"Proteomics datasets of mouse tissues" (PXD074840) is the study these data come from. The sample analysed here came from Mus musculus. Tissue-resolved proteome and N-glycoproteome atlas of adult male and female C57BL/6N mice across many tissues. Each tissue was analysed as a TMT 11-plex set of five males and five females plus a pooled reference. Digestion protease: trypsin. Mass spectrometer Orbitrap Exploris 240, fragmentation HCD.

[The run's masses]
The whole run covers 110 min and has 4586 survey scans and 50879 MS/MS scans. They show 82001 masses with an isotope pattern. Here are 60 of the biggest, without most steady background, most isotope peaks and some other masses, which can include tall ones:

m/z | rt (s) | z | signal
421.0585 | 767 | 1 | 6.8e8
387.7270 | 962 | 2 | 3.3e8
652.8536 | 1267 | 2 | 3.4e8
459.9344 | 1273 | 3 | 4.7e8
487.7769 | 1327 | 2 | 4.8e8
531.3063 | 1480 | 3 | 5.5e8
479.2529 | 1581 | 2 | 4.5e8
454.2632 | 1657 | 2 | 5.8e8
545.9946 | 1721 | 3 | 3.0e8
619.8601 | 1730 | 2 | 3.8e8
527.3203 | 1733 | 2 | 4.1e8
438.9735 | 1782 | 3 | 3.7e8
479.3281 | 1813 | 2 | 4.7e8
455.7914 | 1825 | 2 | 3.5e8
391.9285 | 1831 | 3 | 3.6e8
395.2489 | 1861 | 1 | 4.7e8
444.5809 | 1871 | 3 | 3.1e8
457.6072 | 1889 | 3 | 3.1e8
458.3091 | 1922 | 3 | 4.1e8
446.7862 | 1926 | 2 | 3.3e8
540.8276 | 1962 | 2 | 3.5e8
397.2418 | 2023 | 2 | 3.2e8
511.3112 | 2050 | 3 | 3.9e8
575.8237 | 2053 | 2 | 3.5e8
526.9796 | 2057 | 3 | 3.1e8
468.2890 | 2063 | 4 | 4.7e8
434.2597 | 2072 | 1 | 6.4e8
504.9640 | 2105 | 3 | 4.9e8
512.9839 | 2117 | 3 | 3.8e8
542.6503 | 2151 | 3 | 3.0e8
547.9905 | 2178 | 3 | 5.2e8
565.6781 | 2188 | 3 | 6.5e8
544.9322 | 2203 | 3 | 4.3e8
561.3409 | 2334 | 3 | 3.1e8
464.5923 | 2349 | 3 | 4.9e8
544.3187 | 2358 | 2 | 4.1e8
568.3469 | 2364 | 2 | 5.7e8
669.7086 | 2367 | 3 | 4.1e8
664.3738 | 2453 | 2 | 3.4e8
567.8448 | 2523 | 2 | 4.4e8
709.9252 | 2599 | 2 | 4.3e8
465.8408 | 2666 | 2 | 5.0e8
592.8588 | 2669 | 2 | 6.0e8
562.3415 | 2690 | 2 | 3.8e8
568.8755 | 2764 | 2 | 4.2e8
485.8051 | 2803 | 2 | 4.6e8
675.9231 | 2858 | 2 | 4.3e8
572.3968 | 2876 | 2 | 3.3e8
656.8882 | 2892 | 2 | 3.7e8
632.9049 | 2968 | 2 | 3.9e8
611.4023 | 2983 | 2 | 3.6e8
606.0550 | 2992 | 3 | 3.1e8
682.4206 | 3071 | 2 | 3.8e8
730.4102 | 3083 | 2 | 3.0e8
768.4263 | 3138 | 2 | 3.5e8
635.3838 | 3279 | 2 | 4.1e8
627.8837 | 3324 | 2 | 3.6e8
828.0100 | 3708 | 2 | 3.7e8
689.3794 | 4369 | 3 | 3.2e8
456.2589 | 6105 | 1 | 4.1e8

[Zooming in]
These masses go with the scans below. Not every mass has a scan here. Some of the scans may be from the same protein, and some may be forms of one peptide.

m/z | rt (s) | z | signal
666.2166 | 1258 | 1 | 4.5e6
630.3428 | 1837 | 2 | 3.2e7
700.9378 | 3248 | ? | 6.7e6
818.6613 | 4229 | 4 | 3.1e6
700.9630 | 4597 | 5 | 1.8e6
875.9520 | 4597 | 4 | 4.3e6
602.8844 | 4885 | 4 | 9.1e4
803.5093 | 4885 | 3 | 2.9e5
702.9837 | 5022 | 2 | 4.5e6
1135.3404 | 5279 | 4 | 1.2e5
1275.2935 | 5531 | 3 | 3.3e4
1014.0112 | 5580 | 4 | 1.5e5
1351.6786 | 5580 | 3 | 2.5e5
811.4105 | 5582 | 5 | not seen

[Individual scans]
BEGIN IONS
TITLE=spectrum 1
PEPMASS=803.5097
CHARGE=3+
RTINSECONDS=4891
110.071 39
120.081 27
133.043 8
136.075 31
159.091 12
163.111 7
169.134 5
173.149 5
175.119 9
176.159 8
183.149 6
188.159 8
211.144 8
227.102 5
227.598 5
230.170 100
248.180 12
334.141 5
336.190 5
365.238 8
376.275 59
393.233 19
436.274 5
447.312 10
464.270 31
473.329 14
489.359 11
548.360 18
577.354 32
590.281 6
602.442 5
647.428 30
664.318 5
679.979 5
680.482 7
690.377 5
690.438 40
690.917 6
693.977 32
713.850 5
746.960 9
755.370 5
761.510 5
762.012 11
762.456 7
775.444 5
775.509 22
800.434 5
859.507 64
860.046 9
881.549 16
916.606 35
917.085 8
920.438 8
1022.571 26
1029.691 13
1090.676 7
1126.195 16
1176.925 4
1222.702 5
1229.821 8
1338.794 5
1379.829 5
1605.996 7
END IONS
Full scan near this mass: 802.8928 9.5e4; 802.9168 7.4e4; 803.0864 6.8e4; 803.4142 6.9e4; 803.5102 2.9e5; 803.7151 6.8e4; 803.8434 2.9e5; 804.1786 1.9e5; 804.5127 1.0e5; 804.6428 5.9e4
Candidate sequences:
* [TMT6plex]-YALLLLLK[TMT6plex]YPDVTAK[TMT6plex]	0.99
Assignments: 230.170: whole tag, 859.507: y6+, 376.275: y1+, 690.438: b4+, 916.606: b6+, 693.977: b8++, 577.354: b3+, 464.270: b2+, 136.075: Imm-Y, 647.428: y4+, 1022.571: y7+, 775.509: b9++, 393.233: b1+, 548.360: y3+, 881.549: b11++, 1029.691: b7+, 447.312: y2+, 860.046: y11++, 746.960: y9++, 365.238: a1+, 1605.996: y10+, 762.456: y5+, 436.274: a2+, 1379.829: y8+

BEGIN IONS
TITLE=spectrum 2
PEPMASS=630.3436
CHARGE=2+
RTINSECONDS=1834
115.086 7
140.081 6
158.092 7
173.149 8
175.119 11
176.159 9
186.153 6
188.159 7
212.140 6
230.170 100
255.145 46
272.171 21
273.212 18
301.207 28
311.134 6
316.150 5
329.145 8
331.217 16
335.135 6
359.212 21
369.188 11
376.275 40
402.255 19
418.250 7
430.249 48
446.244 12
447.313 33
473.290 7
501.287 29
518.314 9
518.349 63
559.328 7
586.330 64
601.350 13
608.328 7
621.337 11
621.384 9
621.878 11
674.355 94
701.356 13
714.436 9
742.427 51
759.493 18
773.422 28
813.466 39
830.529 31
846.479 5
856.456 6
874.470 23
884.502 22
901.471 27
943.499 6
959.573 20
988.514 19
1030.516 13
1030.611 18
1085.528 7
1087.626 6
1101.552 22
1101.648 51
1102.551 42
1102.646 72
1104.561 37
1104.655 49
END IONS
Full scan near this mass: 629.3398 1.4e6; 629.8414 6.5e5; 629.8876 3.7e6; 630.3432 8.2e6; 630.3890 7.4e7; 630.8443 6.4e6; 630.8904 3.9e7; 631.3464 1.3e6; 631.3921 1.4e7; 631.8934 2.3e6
Candidate sequences:
* [TMT6plex]-ESLDVTNPR	0.99
Assignments: 230.170: whole tag, 674.355: b4+, 586.330: y5+, 255.145: y2-NH3+, 773.422: b5+, 901.471: y8+, 874.470: b6+, 272.171: y2+, 359.212: b1+, 988.514: b7+, 331.217: a1+, 701.356: y6+, 446.244: b2+, 369.188: y3-NH3+, 621.337: precursor-H2O++, 175.119: y1+, 418.250: a2+, 158.092: y1-NH3+, 559.328: b3+, 856.456: b6-H2O+, 316.150: internal SLD, 846.479: a6+
Probably co-isolated: [TMT6plex]-AEAQIAAK[TMT6plex]/2 at m/z 630.39, with 376.275: y1+, 430.249: b2+, 447.313: y2+, 501.287: b3+, 518.349: y3+, 742.427: b5+, 759.493: y5+, 813.466: b6+, 830.529: y6+, 884.502: b7+, 959.573: y7+

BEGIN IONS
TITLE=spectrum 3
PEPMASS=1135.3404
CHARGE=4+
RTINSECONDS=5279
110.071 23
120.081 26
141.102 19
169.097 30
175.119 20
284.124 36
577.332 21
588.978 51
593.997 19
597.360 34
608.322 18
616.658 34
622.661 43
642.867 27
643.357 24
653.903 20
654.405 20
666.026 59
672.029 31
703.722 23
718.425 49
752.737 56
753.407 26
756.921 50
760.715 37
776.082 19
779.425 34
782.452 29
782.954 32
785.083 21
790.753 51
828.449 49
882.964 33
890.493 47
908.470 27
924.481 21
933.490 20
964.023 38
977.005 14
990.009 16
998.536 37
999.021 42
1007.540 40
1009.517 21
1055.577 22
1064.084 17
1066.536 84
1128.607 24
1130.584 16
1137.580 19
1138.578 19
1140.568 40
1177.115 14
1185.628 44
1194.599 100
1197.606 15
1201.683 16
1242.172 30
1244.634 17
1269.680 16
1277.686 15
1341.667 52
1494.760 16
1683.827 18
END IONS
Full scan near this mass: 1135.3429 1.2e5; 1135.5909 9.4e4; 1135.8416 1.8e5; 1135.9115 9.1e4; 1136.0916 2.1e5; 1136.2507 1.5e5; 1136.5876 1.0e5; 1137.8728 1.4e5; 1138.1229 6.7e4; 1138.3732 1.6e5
Candidate sequences:
* [TMT6plex]-QK[TMT6plex]QVNHIEQSEFSLENLASTINDLFGAGTETTSTTLR	0.99
Assignments: 1194.599: y12+, 1066.536: y10+, 752.737: b15+++, 1341.667: y13+, 790.753: b16+++, 718.425: b8++, 828.449: b17+++, 890.493: b11++, 1185.628: b16++, 999.021: b13-NH3++, 1007.540: b13++, 964.023: b12++, 998.536: b13-H2O++, 779.425: y7+, 597.360: b6++, 782.954: b9++ isotope, 672.029: b13+++, 1242.172: b17++, 782.452: b9++, 908.470: y8+, 120.081: Imm-F, 1128.607: b15++, 110.071: Imm-H, 1055.577: b14-NH3++, 1009.517: y9+, 577.332: y5+, 175.119: y1+, 654.405: b7++ isotope, 653.903: b7++, 593.997: b11+++, 1138.578: y11+ isotope, 1137.580: y11+, 1683.827: y16+, 1064.084: b14++, 1197.606: y23-H2O++, 1277.686: b18++, 1177.115: b16-NH3++

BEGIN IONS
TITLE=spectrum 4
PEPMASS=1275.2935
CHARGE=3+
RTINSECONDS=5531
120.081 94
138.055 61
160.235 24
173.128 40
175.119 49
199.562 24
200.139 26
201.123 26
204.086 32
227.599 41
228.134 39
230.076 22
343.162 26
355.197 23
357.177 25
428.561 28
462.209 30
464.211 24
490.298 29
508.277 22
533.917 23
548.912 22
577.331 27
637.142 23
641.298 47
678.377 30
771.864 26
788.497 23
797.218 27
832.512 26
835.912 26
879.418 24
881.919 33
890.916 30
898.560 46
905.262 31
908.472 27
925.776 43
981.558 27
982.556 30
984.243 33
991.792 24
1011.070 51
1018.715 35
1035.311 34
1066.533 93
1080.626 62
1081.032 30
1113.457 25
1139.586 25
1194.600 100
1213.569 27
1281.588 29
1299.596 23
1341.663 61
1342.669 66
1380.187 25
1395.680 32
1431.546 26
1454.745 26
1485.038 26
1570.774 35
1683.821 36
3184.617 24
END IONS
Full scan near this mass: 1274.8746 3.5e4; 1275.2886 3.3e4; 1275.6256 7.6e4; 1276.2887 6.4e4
Relative to scan 3, the neutral mass is about 714.47 Da lighter. Shared peaks include that scan's y1+, y5+, y8+, y10+, y12+, y13+ and y16+.
Candidate sequences:
* QVNHIEQSEFSLENLASTINDLFGAGTETTSTTLR	0.90
Assignments: 1194.600: y12+, 120.081: Imm-F, 1066.533: y10+, 1342.669: y13+ isotope, 1341.663: y13+, 175.119: y1+, 641.298: b11-H2O++, 228.134: b2+, 1683.821: y16+, 462.209: b4-NH3+, 678.377: y6+, 1281.588: b11-H2O+, 490.298: y4+, 577.331: y5+, 908.472: y8+, 1454.745: y14+, 200.139: a2+, 343.162: internal IND, 357.177: internal LEN, 1380.187: y26++, 1299.596: b11+

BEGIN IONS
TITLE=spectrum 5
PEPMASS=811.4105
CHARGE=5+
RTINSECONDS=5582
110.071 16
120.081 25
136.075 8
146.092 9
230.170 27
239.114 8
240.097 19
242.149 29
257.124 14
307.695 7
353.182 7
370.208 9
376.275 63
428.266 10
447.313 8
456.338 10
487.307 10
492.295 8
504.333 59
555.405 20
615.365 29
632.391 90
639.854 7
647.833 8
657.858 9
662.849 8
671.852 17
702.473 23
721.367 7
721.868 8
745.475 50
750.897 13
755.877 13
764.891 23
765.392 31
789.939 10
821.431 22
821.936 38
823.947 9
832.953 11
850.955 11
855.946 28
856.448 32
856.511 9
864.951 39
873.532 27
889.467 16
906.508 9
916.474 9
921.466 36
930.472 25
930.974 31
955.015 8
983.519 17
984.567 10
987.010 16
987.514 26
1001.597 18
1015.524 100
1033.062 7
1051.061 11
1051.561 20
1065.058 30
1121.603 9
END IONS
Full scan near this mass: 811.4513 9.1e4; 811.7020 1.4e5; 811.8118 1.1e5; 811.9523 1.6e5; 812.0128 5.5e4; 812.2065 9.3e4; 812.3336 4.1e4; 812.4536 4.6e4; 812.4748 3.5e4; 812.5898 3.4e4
Against scan 3, the neutral mass is about 485.32 Da lighter. Shifted by that mass, divided by the ion's charge: scan 3's b11++ to 647.833 (b9++ here), b12++ to 721.367 (b10++ here), b13++ to 764.891 (b11++ here), b14++ to 821.431 (b12++ here).
Candidate sequences:
* [TMT6plex]-QVNHIEQSEFSLENLASTINDLFGAGTETTSTTLR	0.60
* another sequence or form	0.40
Assignments: 821.936: b12++ isotope, 765.392: b11++ isotope, 230.170: whole tag, 120.081: Imm-F, 764.891: b11++, 821.431: b12++, 110.071: Imm-H, 755.877: b11-H2O++, 647.833: b9++, 721.868: b10++ isotope, 721.367: b10++
Probably co-isolated: [TMT6plex]-LLVFPM[Oxidation]DGSHWLSMLGVIQQLQQK[TMT6plex]/4 at m/z 811.45, with 376.275: y1+, 456.338: b2+, 504.333: y2+, 555.405: b3+, 632.391: y3+, 702.473: b4+, 745.475: y4+, 873.532: y5+, 1001.597: y6+

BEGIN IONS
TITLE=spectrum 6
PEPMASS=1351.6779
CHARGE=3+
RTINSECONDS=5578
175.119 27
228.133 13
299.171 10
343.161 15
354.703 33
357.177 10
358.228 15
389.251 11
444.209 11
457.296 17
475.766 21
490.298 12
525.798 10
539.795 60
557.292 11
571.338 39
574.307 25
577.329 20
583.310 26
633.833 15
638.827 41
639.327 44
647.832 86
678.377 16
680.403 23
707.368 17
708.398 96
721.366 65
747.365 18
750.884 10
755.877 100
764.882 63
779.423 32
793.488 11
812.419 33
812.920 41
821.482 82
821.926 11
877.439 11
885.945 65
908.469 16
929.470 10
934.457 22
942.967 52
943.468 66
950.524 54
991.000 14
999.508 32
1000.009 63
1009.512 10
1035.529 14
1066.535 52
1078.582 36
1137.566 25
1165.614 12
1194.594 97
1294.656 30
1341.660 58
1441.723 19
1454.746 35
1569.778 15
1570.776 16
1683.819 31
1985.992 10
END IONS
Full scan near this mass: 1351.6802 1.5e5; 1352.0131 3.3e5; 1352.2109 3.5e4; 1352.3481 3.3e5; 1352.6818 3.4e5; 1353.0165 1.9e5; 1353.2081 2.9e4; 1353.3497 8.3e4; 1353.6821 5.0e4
Relative to scan 4, the neutral mass is about 229.15 Da heavier. Recurring here: scan 4's y5+, y6+, y8+, y10+, y12+, y13+, y14+ and y16+. Shifted by that mass: scan 4's b2+ to 457.296.
Candidate sequences:
* [TMT6plex]-QVNHIEQSEFSLENLASTINDLFGAGTETTSTTLR	0.99
Assignments: 755.877: b11-H2O++, 1194.594: y12+, 708.398: b4+, 647.832: b9++, 821.482: b5+, 943.468: b14++ isotope, 885.945: b13++, 721.366: b10++, 1000.009: b15++ isotope, 764.882: b11++, 539.795: b7++, 1341.660: y13+, 950.524: b6+, 942.967: b14++, 1066.535: y10+, 639.327: b9-H2O++ isotope, 638.827: b9-H2O++, 812.920: b12-H2O++ isotope, 571.338: b3+, 1078.582: b7+, 1454.746: y14+, 354.703: b4++, 812.419: b12-H2O++, 779.423: y7+, 999.508: b15++, 1683.819: y16+, 1294.656: b9+, 175.119: y1+, 583.310: b8++, 574.307: b8-H2O++, 1137.566: y11+, 680.403: a4+, 934.457: b14-NH3++, 475.766: b6++, 577.329: y5+, 1441.723: b10+, 457.296: b2+, 1570.776: y15+ isotope, 908.469: y8+, 678.377: y6+, 358.228: b1+, 1569.778: y15+, 343.161: internal IND, 991.000: b15-NH3++, 228.133: internal NL, 1165.614: b8+, 490.298: y4+, 877.439: b13-NH3++, 793.488: a5+, 389.251: y3+, 444.209: internal SLEN, 1009.512: y9+, 299.171: internal NLA, 357.177: internal LEN

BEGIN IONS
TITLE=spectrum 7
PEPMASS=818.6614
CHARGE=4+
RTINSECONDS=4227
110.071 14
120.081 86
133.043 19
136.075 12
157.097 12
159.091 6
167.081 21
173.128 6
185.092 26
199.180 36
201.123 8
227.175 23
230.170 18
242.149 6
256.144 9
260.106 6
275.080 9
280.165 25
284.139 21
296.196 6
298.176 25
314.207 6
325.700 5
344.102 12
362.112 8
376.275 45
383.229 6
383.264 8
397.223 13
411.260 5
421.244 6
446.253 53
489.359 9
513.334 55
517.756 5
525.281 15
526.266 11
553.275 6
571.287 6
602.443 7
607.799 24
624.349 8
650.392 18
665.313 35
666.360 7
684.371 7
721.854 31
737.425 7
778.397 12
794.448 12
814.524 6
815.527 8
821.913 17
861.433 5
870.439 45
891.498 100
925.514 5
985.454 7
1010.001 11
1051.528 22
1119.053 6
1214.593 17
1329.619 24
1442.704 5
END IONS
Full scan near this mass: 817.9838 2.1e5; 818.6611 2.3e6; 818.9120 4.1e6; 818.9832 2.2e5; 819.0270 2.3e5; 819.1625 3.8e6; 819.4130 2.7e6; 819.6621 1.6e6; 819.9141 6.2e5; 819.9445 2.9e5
Candidate sequences:
* ILSSPWLQVC[Carbamidomethyl]NSFPSLIDYC[Carbamidomethyl]PGSHHK[TMT6plex]	0.99
Assignments: 891.498: y6+, 120.081: Imm-F, 513.334: y2+, 446.253: y6++, 376.275: y1+, 870.439: y13++, 199.180: a2+, 665.313: y9++, 721.854: y10++, 185.092: internal SP, 280.165: internal PSL-H2O, 298.176: internal PSL, 607.799: y8++, 1329.619: y9+, 227.175: b2+, 1051.528: y7+, 284.139: internal PW, 167.081: internal SP-H2O, 133.043: Imm-C(cam), 650.392: y3+, 230.170: whole tag, 821.913: y12++, 1214.593: y8+, 525.281: internal PWLQ, 110.071: Imm-H, 397.223: internal PWL, 157.097: internal SP-CO, 344.102: internal C[Carbamidomethyl]NS-H2O, 794.448: y5+, 136.075: Imm-Y, 778.397: y11++, 526.266: y7++, 275.080: internal C[Carbamidomethyl]N, 256.144: internal PW-CO, 201.123: internal LS, 362.112: internal C[Carbamidomethyl]NS, 624.349: internal PWLQV, 666.360: b6-H2O+, 737.425: y4+, 684.371: b6+, 242.149: internal LQ, 296.196: b3-H2O+, 383.229: b4-H2O+, 314.207: b3+, 159.091: Imm-W, 260.106: internal VC[Carbamidomethyl], 173.128: internal LS-CO, 861.433: y13-H2O++, 1442.704: y10+, 411.260: internal PSLI, 925.514: b8+, 325.700: y3++, 517.756: y7-NH3++

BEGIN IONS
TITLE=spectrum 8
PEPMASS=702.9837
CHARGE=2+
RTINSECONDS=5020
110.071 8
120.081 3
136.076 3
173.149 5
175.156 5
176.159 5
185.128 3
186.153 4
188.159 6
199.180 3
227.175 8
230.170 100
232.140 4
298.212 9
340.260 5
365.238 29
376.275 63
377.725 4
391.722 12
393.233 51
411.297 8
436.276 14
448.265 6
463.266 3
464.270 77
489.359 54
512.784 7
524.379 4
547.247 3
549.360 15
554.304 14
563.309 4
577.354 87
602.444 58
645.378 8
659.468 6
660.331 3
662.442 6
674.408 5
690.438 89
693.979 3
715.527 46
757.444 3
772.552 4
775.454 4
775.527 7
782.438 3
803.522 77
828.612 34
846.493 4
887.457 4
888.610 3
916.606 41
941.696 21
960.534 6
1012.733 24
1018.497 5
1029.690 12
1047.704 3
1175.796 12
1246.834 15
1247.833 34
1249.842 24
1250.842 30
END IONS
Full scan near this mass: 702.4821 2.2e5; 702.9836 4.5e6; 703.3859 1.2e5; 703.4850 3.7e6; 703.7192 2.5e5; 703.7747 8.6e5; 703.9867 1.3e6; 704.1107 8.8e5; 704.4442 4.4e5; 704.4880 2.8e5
Candidate sequences:
* [TMT6plex]-YAILLLLK[TMT6plex]	0.50
* [TMT6plex]-YALLLLLK[TMT6plex]	0.50
I/L variants: identical fragment masses.
Assignments under the best match: 230.170: whole tag, 690.438: b4+, 577.354: b3+, 464.270: b2+, 803.522: b5+, 376.275: y1+, 602.444: y3+, 489.359: y2+, 393.233: b1+, 715.527: y4+, 916.606: b6+, 828.612: y5+, 365.238: a1+, 1012.733: y7+, 941.696: y6+, 549.360: a3+, 436.276: a2+, 1029.690: b7+, 298.212: internal AIL, 411.297: internal AILL, 227.175: internal IL, 775.527: a5+, 662.442: a4+, 340.260: internal ILL, 888.610: a6+, 199.180: internal IL-CO, 185.128: internal AI, 136.076: Imm-Y, 693.979: precursor-H2O++
Probably co-isolated: [TMT6plex]-SALSGHLETVILGLLK[TMT6plex]/3 at m/z 703.78, with 645.378: b5+, 659.468: y4+, 772.552: y5+, 782.438: b6+

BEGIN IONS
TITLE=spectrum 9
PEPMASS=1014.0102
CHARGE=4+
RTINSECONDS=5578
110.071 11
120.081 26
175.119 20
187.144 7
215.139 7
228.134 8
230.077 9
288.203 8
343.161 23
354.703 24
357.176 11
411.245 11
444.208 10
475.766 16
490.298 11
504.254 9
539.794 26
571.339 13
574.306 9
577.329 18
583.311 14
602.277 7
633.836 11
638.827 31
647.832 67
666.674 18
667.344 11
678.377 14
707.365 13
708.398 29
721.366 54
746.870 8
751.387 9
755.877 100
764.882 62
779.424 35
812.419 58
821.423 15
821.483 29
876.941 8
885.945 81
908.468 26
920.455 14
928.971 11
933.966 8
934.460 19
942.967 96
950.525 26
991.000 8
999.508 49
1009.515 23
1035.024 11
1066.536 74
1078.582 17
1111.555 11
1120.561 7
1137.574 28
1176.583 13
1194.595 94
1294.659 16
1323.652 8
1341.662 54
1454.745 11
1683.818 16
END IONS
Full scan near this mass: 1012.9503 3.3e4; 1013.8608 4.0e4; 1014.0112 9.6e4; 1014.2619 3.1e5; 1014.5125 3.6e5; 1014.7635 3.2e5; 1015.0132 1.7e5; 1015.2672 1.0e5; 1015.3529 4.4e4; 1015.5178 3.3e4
Same neutral mass as scan 6, at another charge and at about the same time. Shared peaks include that scan's y8+, y9+, y10+, y11+, y12+, y13+, y14+ and y16+.
Candidate sequences:
* [TMT6plex]-QVNHIEQSEFSLENLASTINDLFGAGTETTSTTLR	0.98
Assignments: 755.877: b11-H2O++, 942.967: b14++, 1194.595: y12+, 885.945: b13++, 1066.536: y10+, 647.832: b9++, 764.882: b11++, 812.419: b12-H2O++, 1341.662: y13+, 721.366: b10++, 999.508: b15++, 779.424: y7+, 638.827: b9-H2O++, 708.398: b4+, 821.483: b5+, 1137.574: y11+, 539.794: b7++, 908.468: y8+, 950.525: b6+, 120.081: Imm-F, 354.703: b4++, 343.161: internal IND, 1009.515: y9+, 175.119: y1+, 934.460: b14-NH3++, 577.329: y5+, 1078.582: b7+, 475.766: b6++, 1683.818: y16+, 1294.659: b9+, 821.423: b12++, 678.377: y6+, 583.311: b8++, 571.339: b3+, 1176.583: y12-H2O+, 1035.024: b16++, 1454.745: y14+, 110.071: Imm-H, 411.245: b5++, 357.176: internal LEN, 490.298: y4+, 444.208: internal SLEN, 230.077: internal ND, 574.306: b8-H2O++, 1323.652: y13-H2O+, 876.941: b13-H2O++, 228.134: internal NL, 991.000: b15-NH3++, 933.966: b14-H2O++, 288.203: y2+, 215.139: internal TI, 187.144: internal TI-CO

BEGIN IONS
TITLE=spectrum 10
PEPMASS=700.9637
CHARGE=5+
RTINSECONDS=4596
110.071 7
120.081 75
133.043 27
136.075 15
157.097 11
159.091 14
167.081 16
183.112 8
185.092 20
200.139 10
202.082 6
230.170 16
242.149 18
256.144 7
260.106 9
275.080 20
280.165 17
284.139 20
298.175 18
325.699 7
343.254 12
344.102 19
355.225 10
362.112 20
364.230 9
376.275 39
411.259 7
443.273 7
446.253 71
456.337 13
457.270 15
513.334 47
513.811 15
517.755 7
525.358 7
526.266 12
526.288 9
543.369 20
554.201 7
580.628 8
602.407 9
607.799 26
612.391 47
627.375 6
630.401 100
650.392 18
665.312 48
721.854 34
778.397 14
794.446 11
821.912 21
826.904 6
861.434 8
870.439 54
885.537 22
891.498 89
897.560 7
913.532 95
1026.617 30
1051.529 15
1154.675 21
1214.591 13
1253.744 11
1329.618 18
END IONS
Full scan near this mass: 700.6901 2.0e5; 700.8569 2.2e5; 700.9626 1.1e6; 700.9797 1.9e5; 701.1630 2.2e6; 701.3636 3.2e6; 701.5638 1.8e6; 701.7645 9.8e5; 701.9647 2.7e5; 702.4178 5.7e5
Against scan 7, this peptide measures about 229.17 Da heavier. Shared peaks include that scan's y8+, y8++, y9+, y9++, y10++, y11++, y12++ and y13++. Shifted by that mass: that scan's b2+ to 456.337, b3+ to 543.369, b6+ to 913.532, b8+ to 1154.675.
Candidate sequences:
* [TMT6plex]-ILSSPWLQVC[Carbamidomethyl]NSFPSLIDYC[Carbamidomethyl]PGSHHK[TMT6plex]	0.99
Assignments: 630.401: b4+, 913.532: b6+, 891.498: y6+, 120.081: Imm-F, 446.253: y6++, 870.439: y13++, 665.312: y9++, 513.334: y2+, 612.391: b4-H2O+, 376.275: y1+, 721.854: y10++, 1026.617: b7+, 133.043: Imm-C(cam), 607.799: y8++, 885.537: a6+, 821.912: y12++, 1154.675: b8+, 362.112: internal C[Carbamidomethyl]NS, 275.080: internal C[Carbamidomethyl]N, 543.369: b3+, 185.092: internal SP, 284.139: internal PW, 344.102: internal C[Carbamidomethyl]NS-H2O, 1329.618: y9+, 650.392: y3+, 298.175: internal PSL, 242.149: internal LQ, 280.165: internal PSL-H2O, 167.081: internal SP-H2O, 230.170: whole tag, 136.075: Imm-Y, 1051.529: y7+, 159.091: Imm-W, 778.397: y11++, 456.337: b2+, 1214.591: y8+, 343.254: b1+, 526.266: y7++, 1253.744: b9+, 157.097: internal SP-CO, 794.446: y5+, 526.288: internal PSLID, 260.106: internal VC[Carbamidomethyl], 602.407: a4+, 861.434: y13-H2O++, 580.628: y13+++, 525.358: b3-H2O+, 256.144: internal PW-CO, 110.071: Imm-H, 325.699: y3++, 517.755: y7-NH3++, 411.259: internal PSLI, 202.082: internal NS

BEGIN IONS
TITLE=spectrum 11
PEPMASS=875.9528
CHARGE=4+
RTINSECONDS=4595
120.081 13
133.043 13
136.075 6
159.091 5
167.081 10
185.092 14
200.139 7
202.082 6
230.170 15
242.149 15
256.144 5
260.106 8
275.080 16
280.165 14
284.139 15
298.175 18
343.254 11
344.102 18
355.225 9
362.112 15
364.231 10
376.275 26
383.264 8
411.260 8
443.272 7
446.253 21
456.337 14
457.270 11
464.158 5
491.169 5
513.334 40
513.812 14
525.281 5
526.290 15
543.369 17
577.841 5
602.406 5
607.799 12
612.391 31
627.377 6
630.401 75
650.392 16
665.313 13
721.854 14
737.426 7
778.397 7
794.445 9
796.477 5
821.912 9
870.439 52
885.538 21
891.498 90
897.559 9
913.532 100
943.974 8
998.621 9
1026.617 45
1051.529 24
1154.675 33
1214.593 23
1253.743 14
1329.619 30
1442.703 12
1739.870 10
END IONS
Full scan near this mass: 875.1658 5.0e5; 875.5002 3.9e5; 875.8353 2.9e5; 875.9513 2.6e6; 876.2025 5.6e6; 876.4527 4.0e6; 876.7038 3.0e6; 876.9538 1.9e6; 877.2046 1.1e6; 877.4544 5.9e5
The same neutral mass as scan 10, at another charge and at about the same time. Shared peaks include that scan's y8+, y8++, y9+, y9++, y10++, y11++, y12++ and y13++.
Candidate sequences:
* [TMT6plex]-ILSSPWLQVC[Carbamidomethyl]NSFPSLIDYC[Carbamidomethyl]PGSHHK[TMT6plex]	0.99
Assignments: 913.532: b6+, 891.498: y6+, 630.401: b4+, 870.439: y13++, 1026.617: b7+, 513.334: y2+, 1154.675: b8+, 612.391: b4-H2O+, 1329.619: y9+, 376.275: y1+, 1051.529: y7+, 1214.593: y8+, 446.253: y6++, 885.538: a6+, 298.175: internal PSL, 344.102: internal C[Carbamidomethyl]NS-H2O, 543.369: b3+, 275.080: internal C[Carbamidomethyl]N, 650.392: y3+, 526.290: internal PSLID, 242.149: internal LQ, 230.170: whole tag, 362.112: internal C[Carbamidomethyl]NS, 284.139: internal PW, 185.092: internal SP, 721.854: y10++, 280.165: internal PSL-H2O, 1253.743: b9+, 456.337: b2+, 665.313: y9++, 120.081: Imm-F, 133.043: Imm-C(cam), 607.799: y8++, 1442.703: y10+, 343.254: b1+, 1739.870: y13+, 167.081: internal SP-H2O, 794.445: y5+, 998.621: a7+, 821.912: y12++, 411.260: internal PSLI, 943.974: y14++, 260.106: internal VC[Carbamidomethyl], 778.397: y11++, 737.426: y4+, 202.082: internal NS, 136.075: Imm-Y, 525.281: internal PWLQ, 602.406: a4+, 159.091: Imm-W, 256.144: internal PW-CO

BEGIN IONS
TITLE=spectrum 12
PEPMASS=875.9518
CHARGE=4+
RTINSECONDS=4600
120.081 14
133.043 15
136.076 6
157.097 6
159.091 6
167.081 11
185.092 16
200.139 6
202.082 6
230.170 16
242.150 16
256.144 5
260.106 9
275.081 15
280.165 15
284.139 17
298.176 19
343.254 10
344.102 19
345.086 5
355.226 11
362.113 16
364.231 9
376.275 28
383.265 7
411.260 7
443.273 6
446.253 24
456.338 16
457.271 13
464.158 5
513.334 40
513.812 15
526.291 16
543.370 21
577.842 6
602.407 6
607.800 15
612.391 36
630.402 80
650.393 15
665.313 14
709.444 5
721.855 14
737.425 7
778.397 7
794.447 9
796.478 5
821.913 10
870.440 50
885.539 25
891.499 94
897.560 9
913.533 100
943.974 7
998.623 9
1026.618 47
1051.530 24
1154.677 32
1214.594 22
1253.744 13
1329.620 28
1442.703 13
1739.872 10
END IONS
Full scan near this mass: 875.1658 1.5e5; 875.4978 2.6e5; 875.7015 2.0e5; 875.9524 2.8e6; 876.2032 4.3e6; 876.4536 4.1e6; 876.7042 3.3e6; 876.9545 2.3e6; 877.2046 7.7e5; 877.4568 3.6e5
The same precursor as scan 11 and at about the same time. The peaks in common include scan 11's y9++, y10+, y10++, y11++, y12++, y13+, y13++ and y14++.
Candidate sequences:
* [TMT6plex]-ILSSPWLQVC[Carbamidomethyl]NSFPSLIDYC[Carbamidomethyl]PGSHHK[TMT6plex]	0.99
Assignments: 913.533: b6+, 891.499: y6+, 630.402: b4+, 870.440: y13++, 1026.618: b7+, 513.334: y2+, 612.391: b4-H2O+, 1154.677: b8+, 376.275: y1+, 1329.620: y9+, 885.539: a6+, 1051.530: y7+, 446.253: y6++, 1214.594: y8+, 543.370: b3+, 298.176: internal PSL, 344.102: internal C[Carbamidomethyl]NS-H2O, 284.139: internal PW, 526.291: internal PSLID, 456.338: b2+, 230.170: whole tag, 362.113: internal C[Carbamidomethyl]NS, 185.092: internal SP, 242.150: internal LQ, 275.081: internal C[Carbamidomethyl]N, 650.393: y3+, 280.165: internal PSL-H2O, 133.043: Imm-C(cam), 607.800: y8++, 721.855: y10++, 120.081: Imm-F, 665.313: y9++, 1253.744: b9+, 1442.703: y10+, 167.081: internal SP-H2O, 343.254: b1+, 1739.872: y13+, 821.913: y12++, 998.623: a7+, 260.106: internal VC[Carbamidomethyl], 794.447: y5+, 411.260: internal PSLI, 943.974: y14++, 778.397: y11++, 737.425: y4+, 202.082: internal NS, 602.407: a4+, 136.076: Imm-Y, 159.091: Imm-W, 157.097: internal SP-CO, 256.144: internal PW-CO, 709.444: b5-H2O+

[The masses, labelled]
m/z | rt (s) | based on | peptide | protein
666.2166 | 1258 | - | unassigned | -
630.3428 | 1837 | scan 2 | [TMT6plex]-ESLDVTNPR | Cyp2c29 (or a close relative)
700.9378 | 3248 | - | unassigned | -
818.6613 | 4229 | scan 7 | ILSSPWLQVC[Carbamidomethyl]NSFPSLIDYC[Carbamidomethyl]PGSHHK[TMT6plex] | Cyp2c29
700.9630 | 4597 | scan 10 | [TMT6plex]-ILSSPWLQVC[Carbamidomethyl]NSFPSLIDYC[Carbamidomethyl]PGSHHK[TMT6plex] | Cyp2c29
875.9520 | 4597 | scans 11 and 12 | [TMT6plex]-ILSSPWLQVC[Carbamidomethyl]NSFPSLIDYC[Carbamidomethyl]PGSHHK[TMT6plex] | Cyp2c29
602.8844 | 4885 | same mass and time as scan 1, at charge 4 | [TMT6plex]-YALLLLLK[TMT6plex]YPDVTAK[TMT6plex] | Cyp2c29
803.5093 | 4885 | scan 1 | [TMT6plex]-YALLLLLK[TMT6plex]YPDVTAK[TMT6plex] | Cyp2c29
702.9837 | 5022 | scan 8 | [TMT6plex]-YAILLLLK[TMT6plex] (I or L uncertain) | Cyp2c29 (or a close relative)
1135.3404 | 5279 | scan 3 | [TMT6plex]-QK[TMT6plex]QVNHIEQSEFSLENLASTINDLFGAGTETTSTTLR | Cyp2c29
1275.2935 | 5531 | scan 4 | QVNHIEQSEFSLENLASTINDLFGAGTETTSTTLR | Cyp2c29
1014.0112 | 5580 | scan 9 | [TMT6plex]-QVNHIEQSEFSLENLASTINDLFGAGTETTSTTLR | Cyp2c29
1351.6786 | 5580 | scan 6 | [TMT6plex]-QVNHIEQSEFSLENLASTINDLFGAGTETTSTTLR | Cyp2c29
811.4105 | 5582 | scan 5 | [TMT6plex]-QVNHIEQSEFSLENLASTINDLFGAGTETTSTTLR (uncertain) | Cyp2c29, if the peptide is right

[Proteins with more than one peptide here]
- Scans 1, 2, 3, 4, 6, 7, 8, 9, 10, 11 and 12: 6 peptides of Cytochrome P450 2C29 (Cyp2c29, Q64458). These scans cover residues 207-232, 253-261 and 271-322 of its 490 residues. 2 of the peptides could also come from a close relative. Scan 5 may belong here too.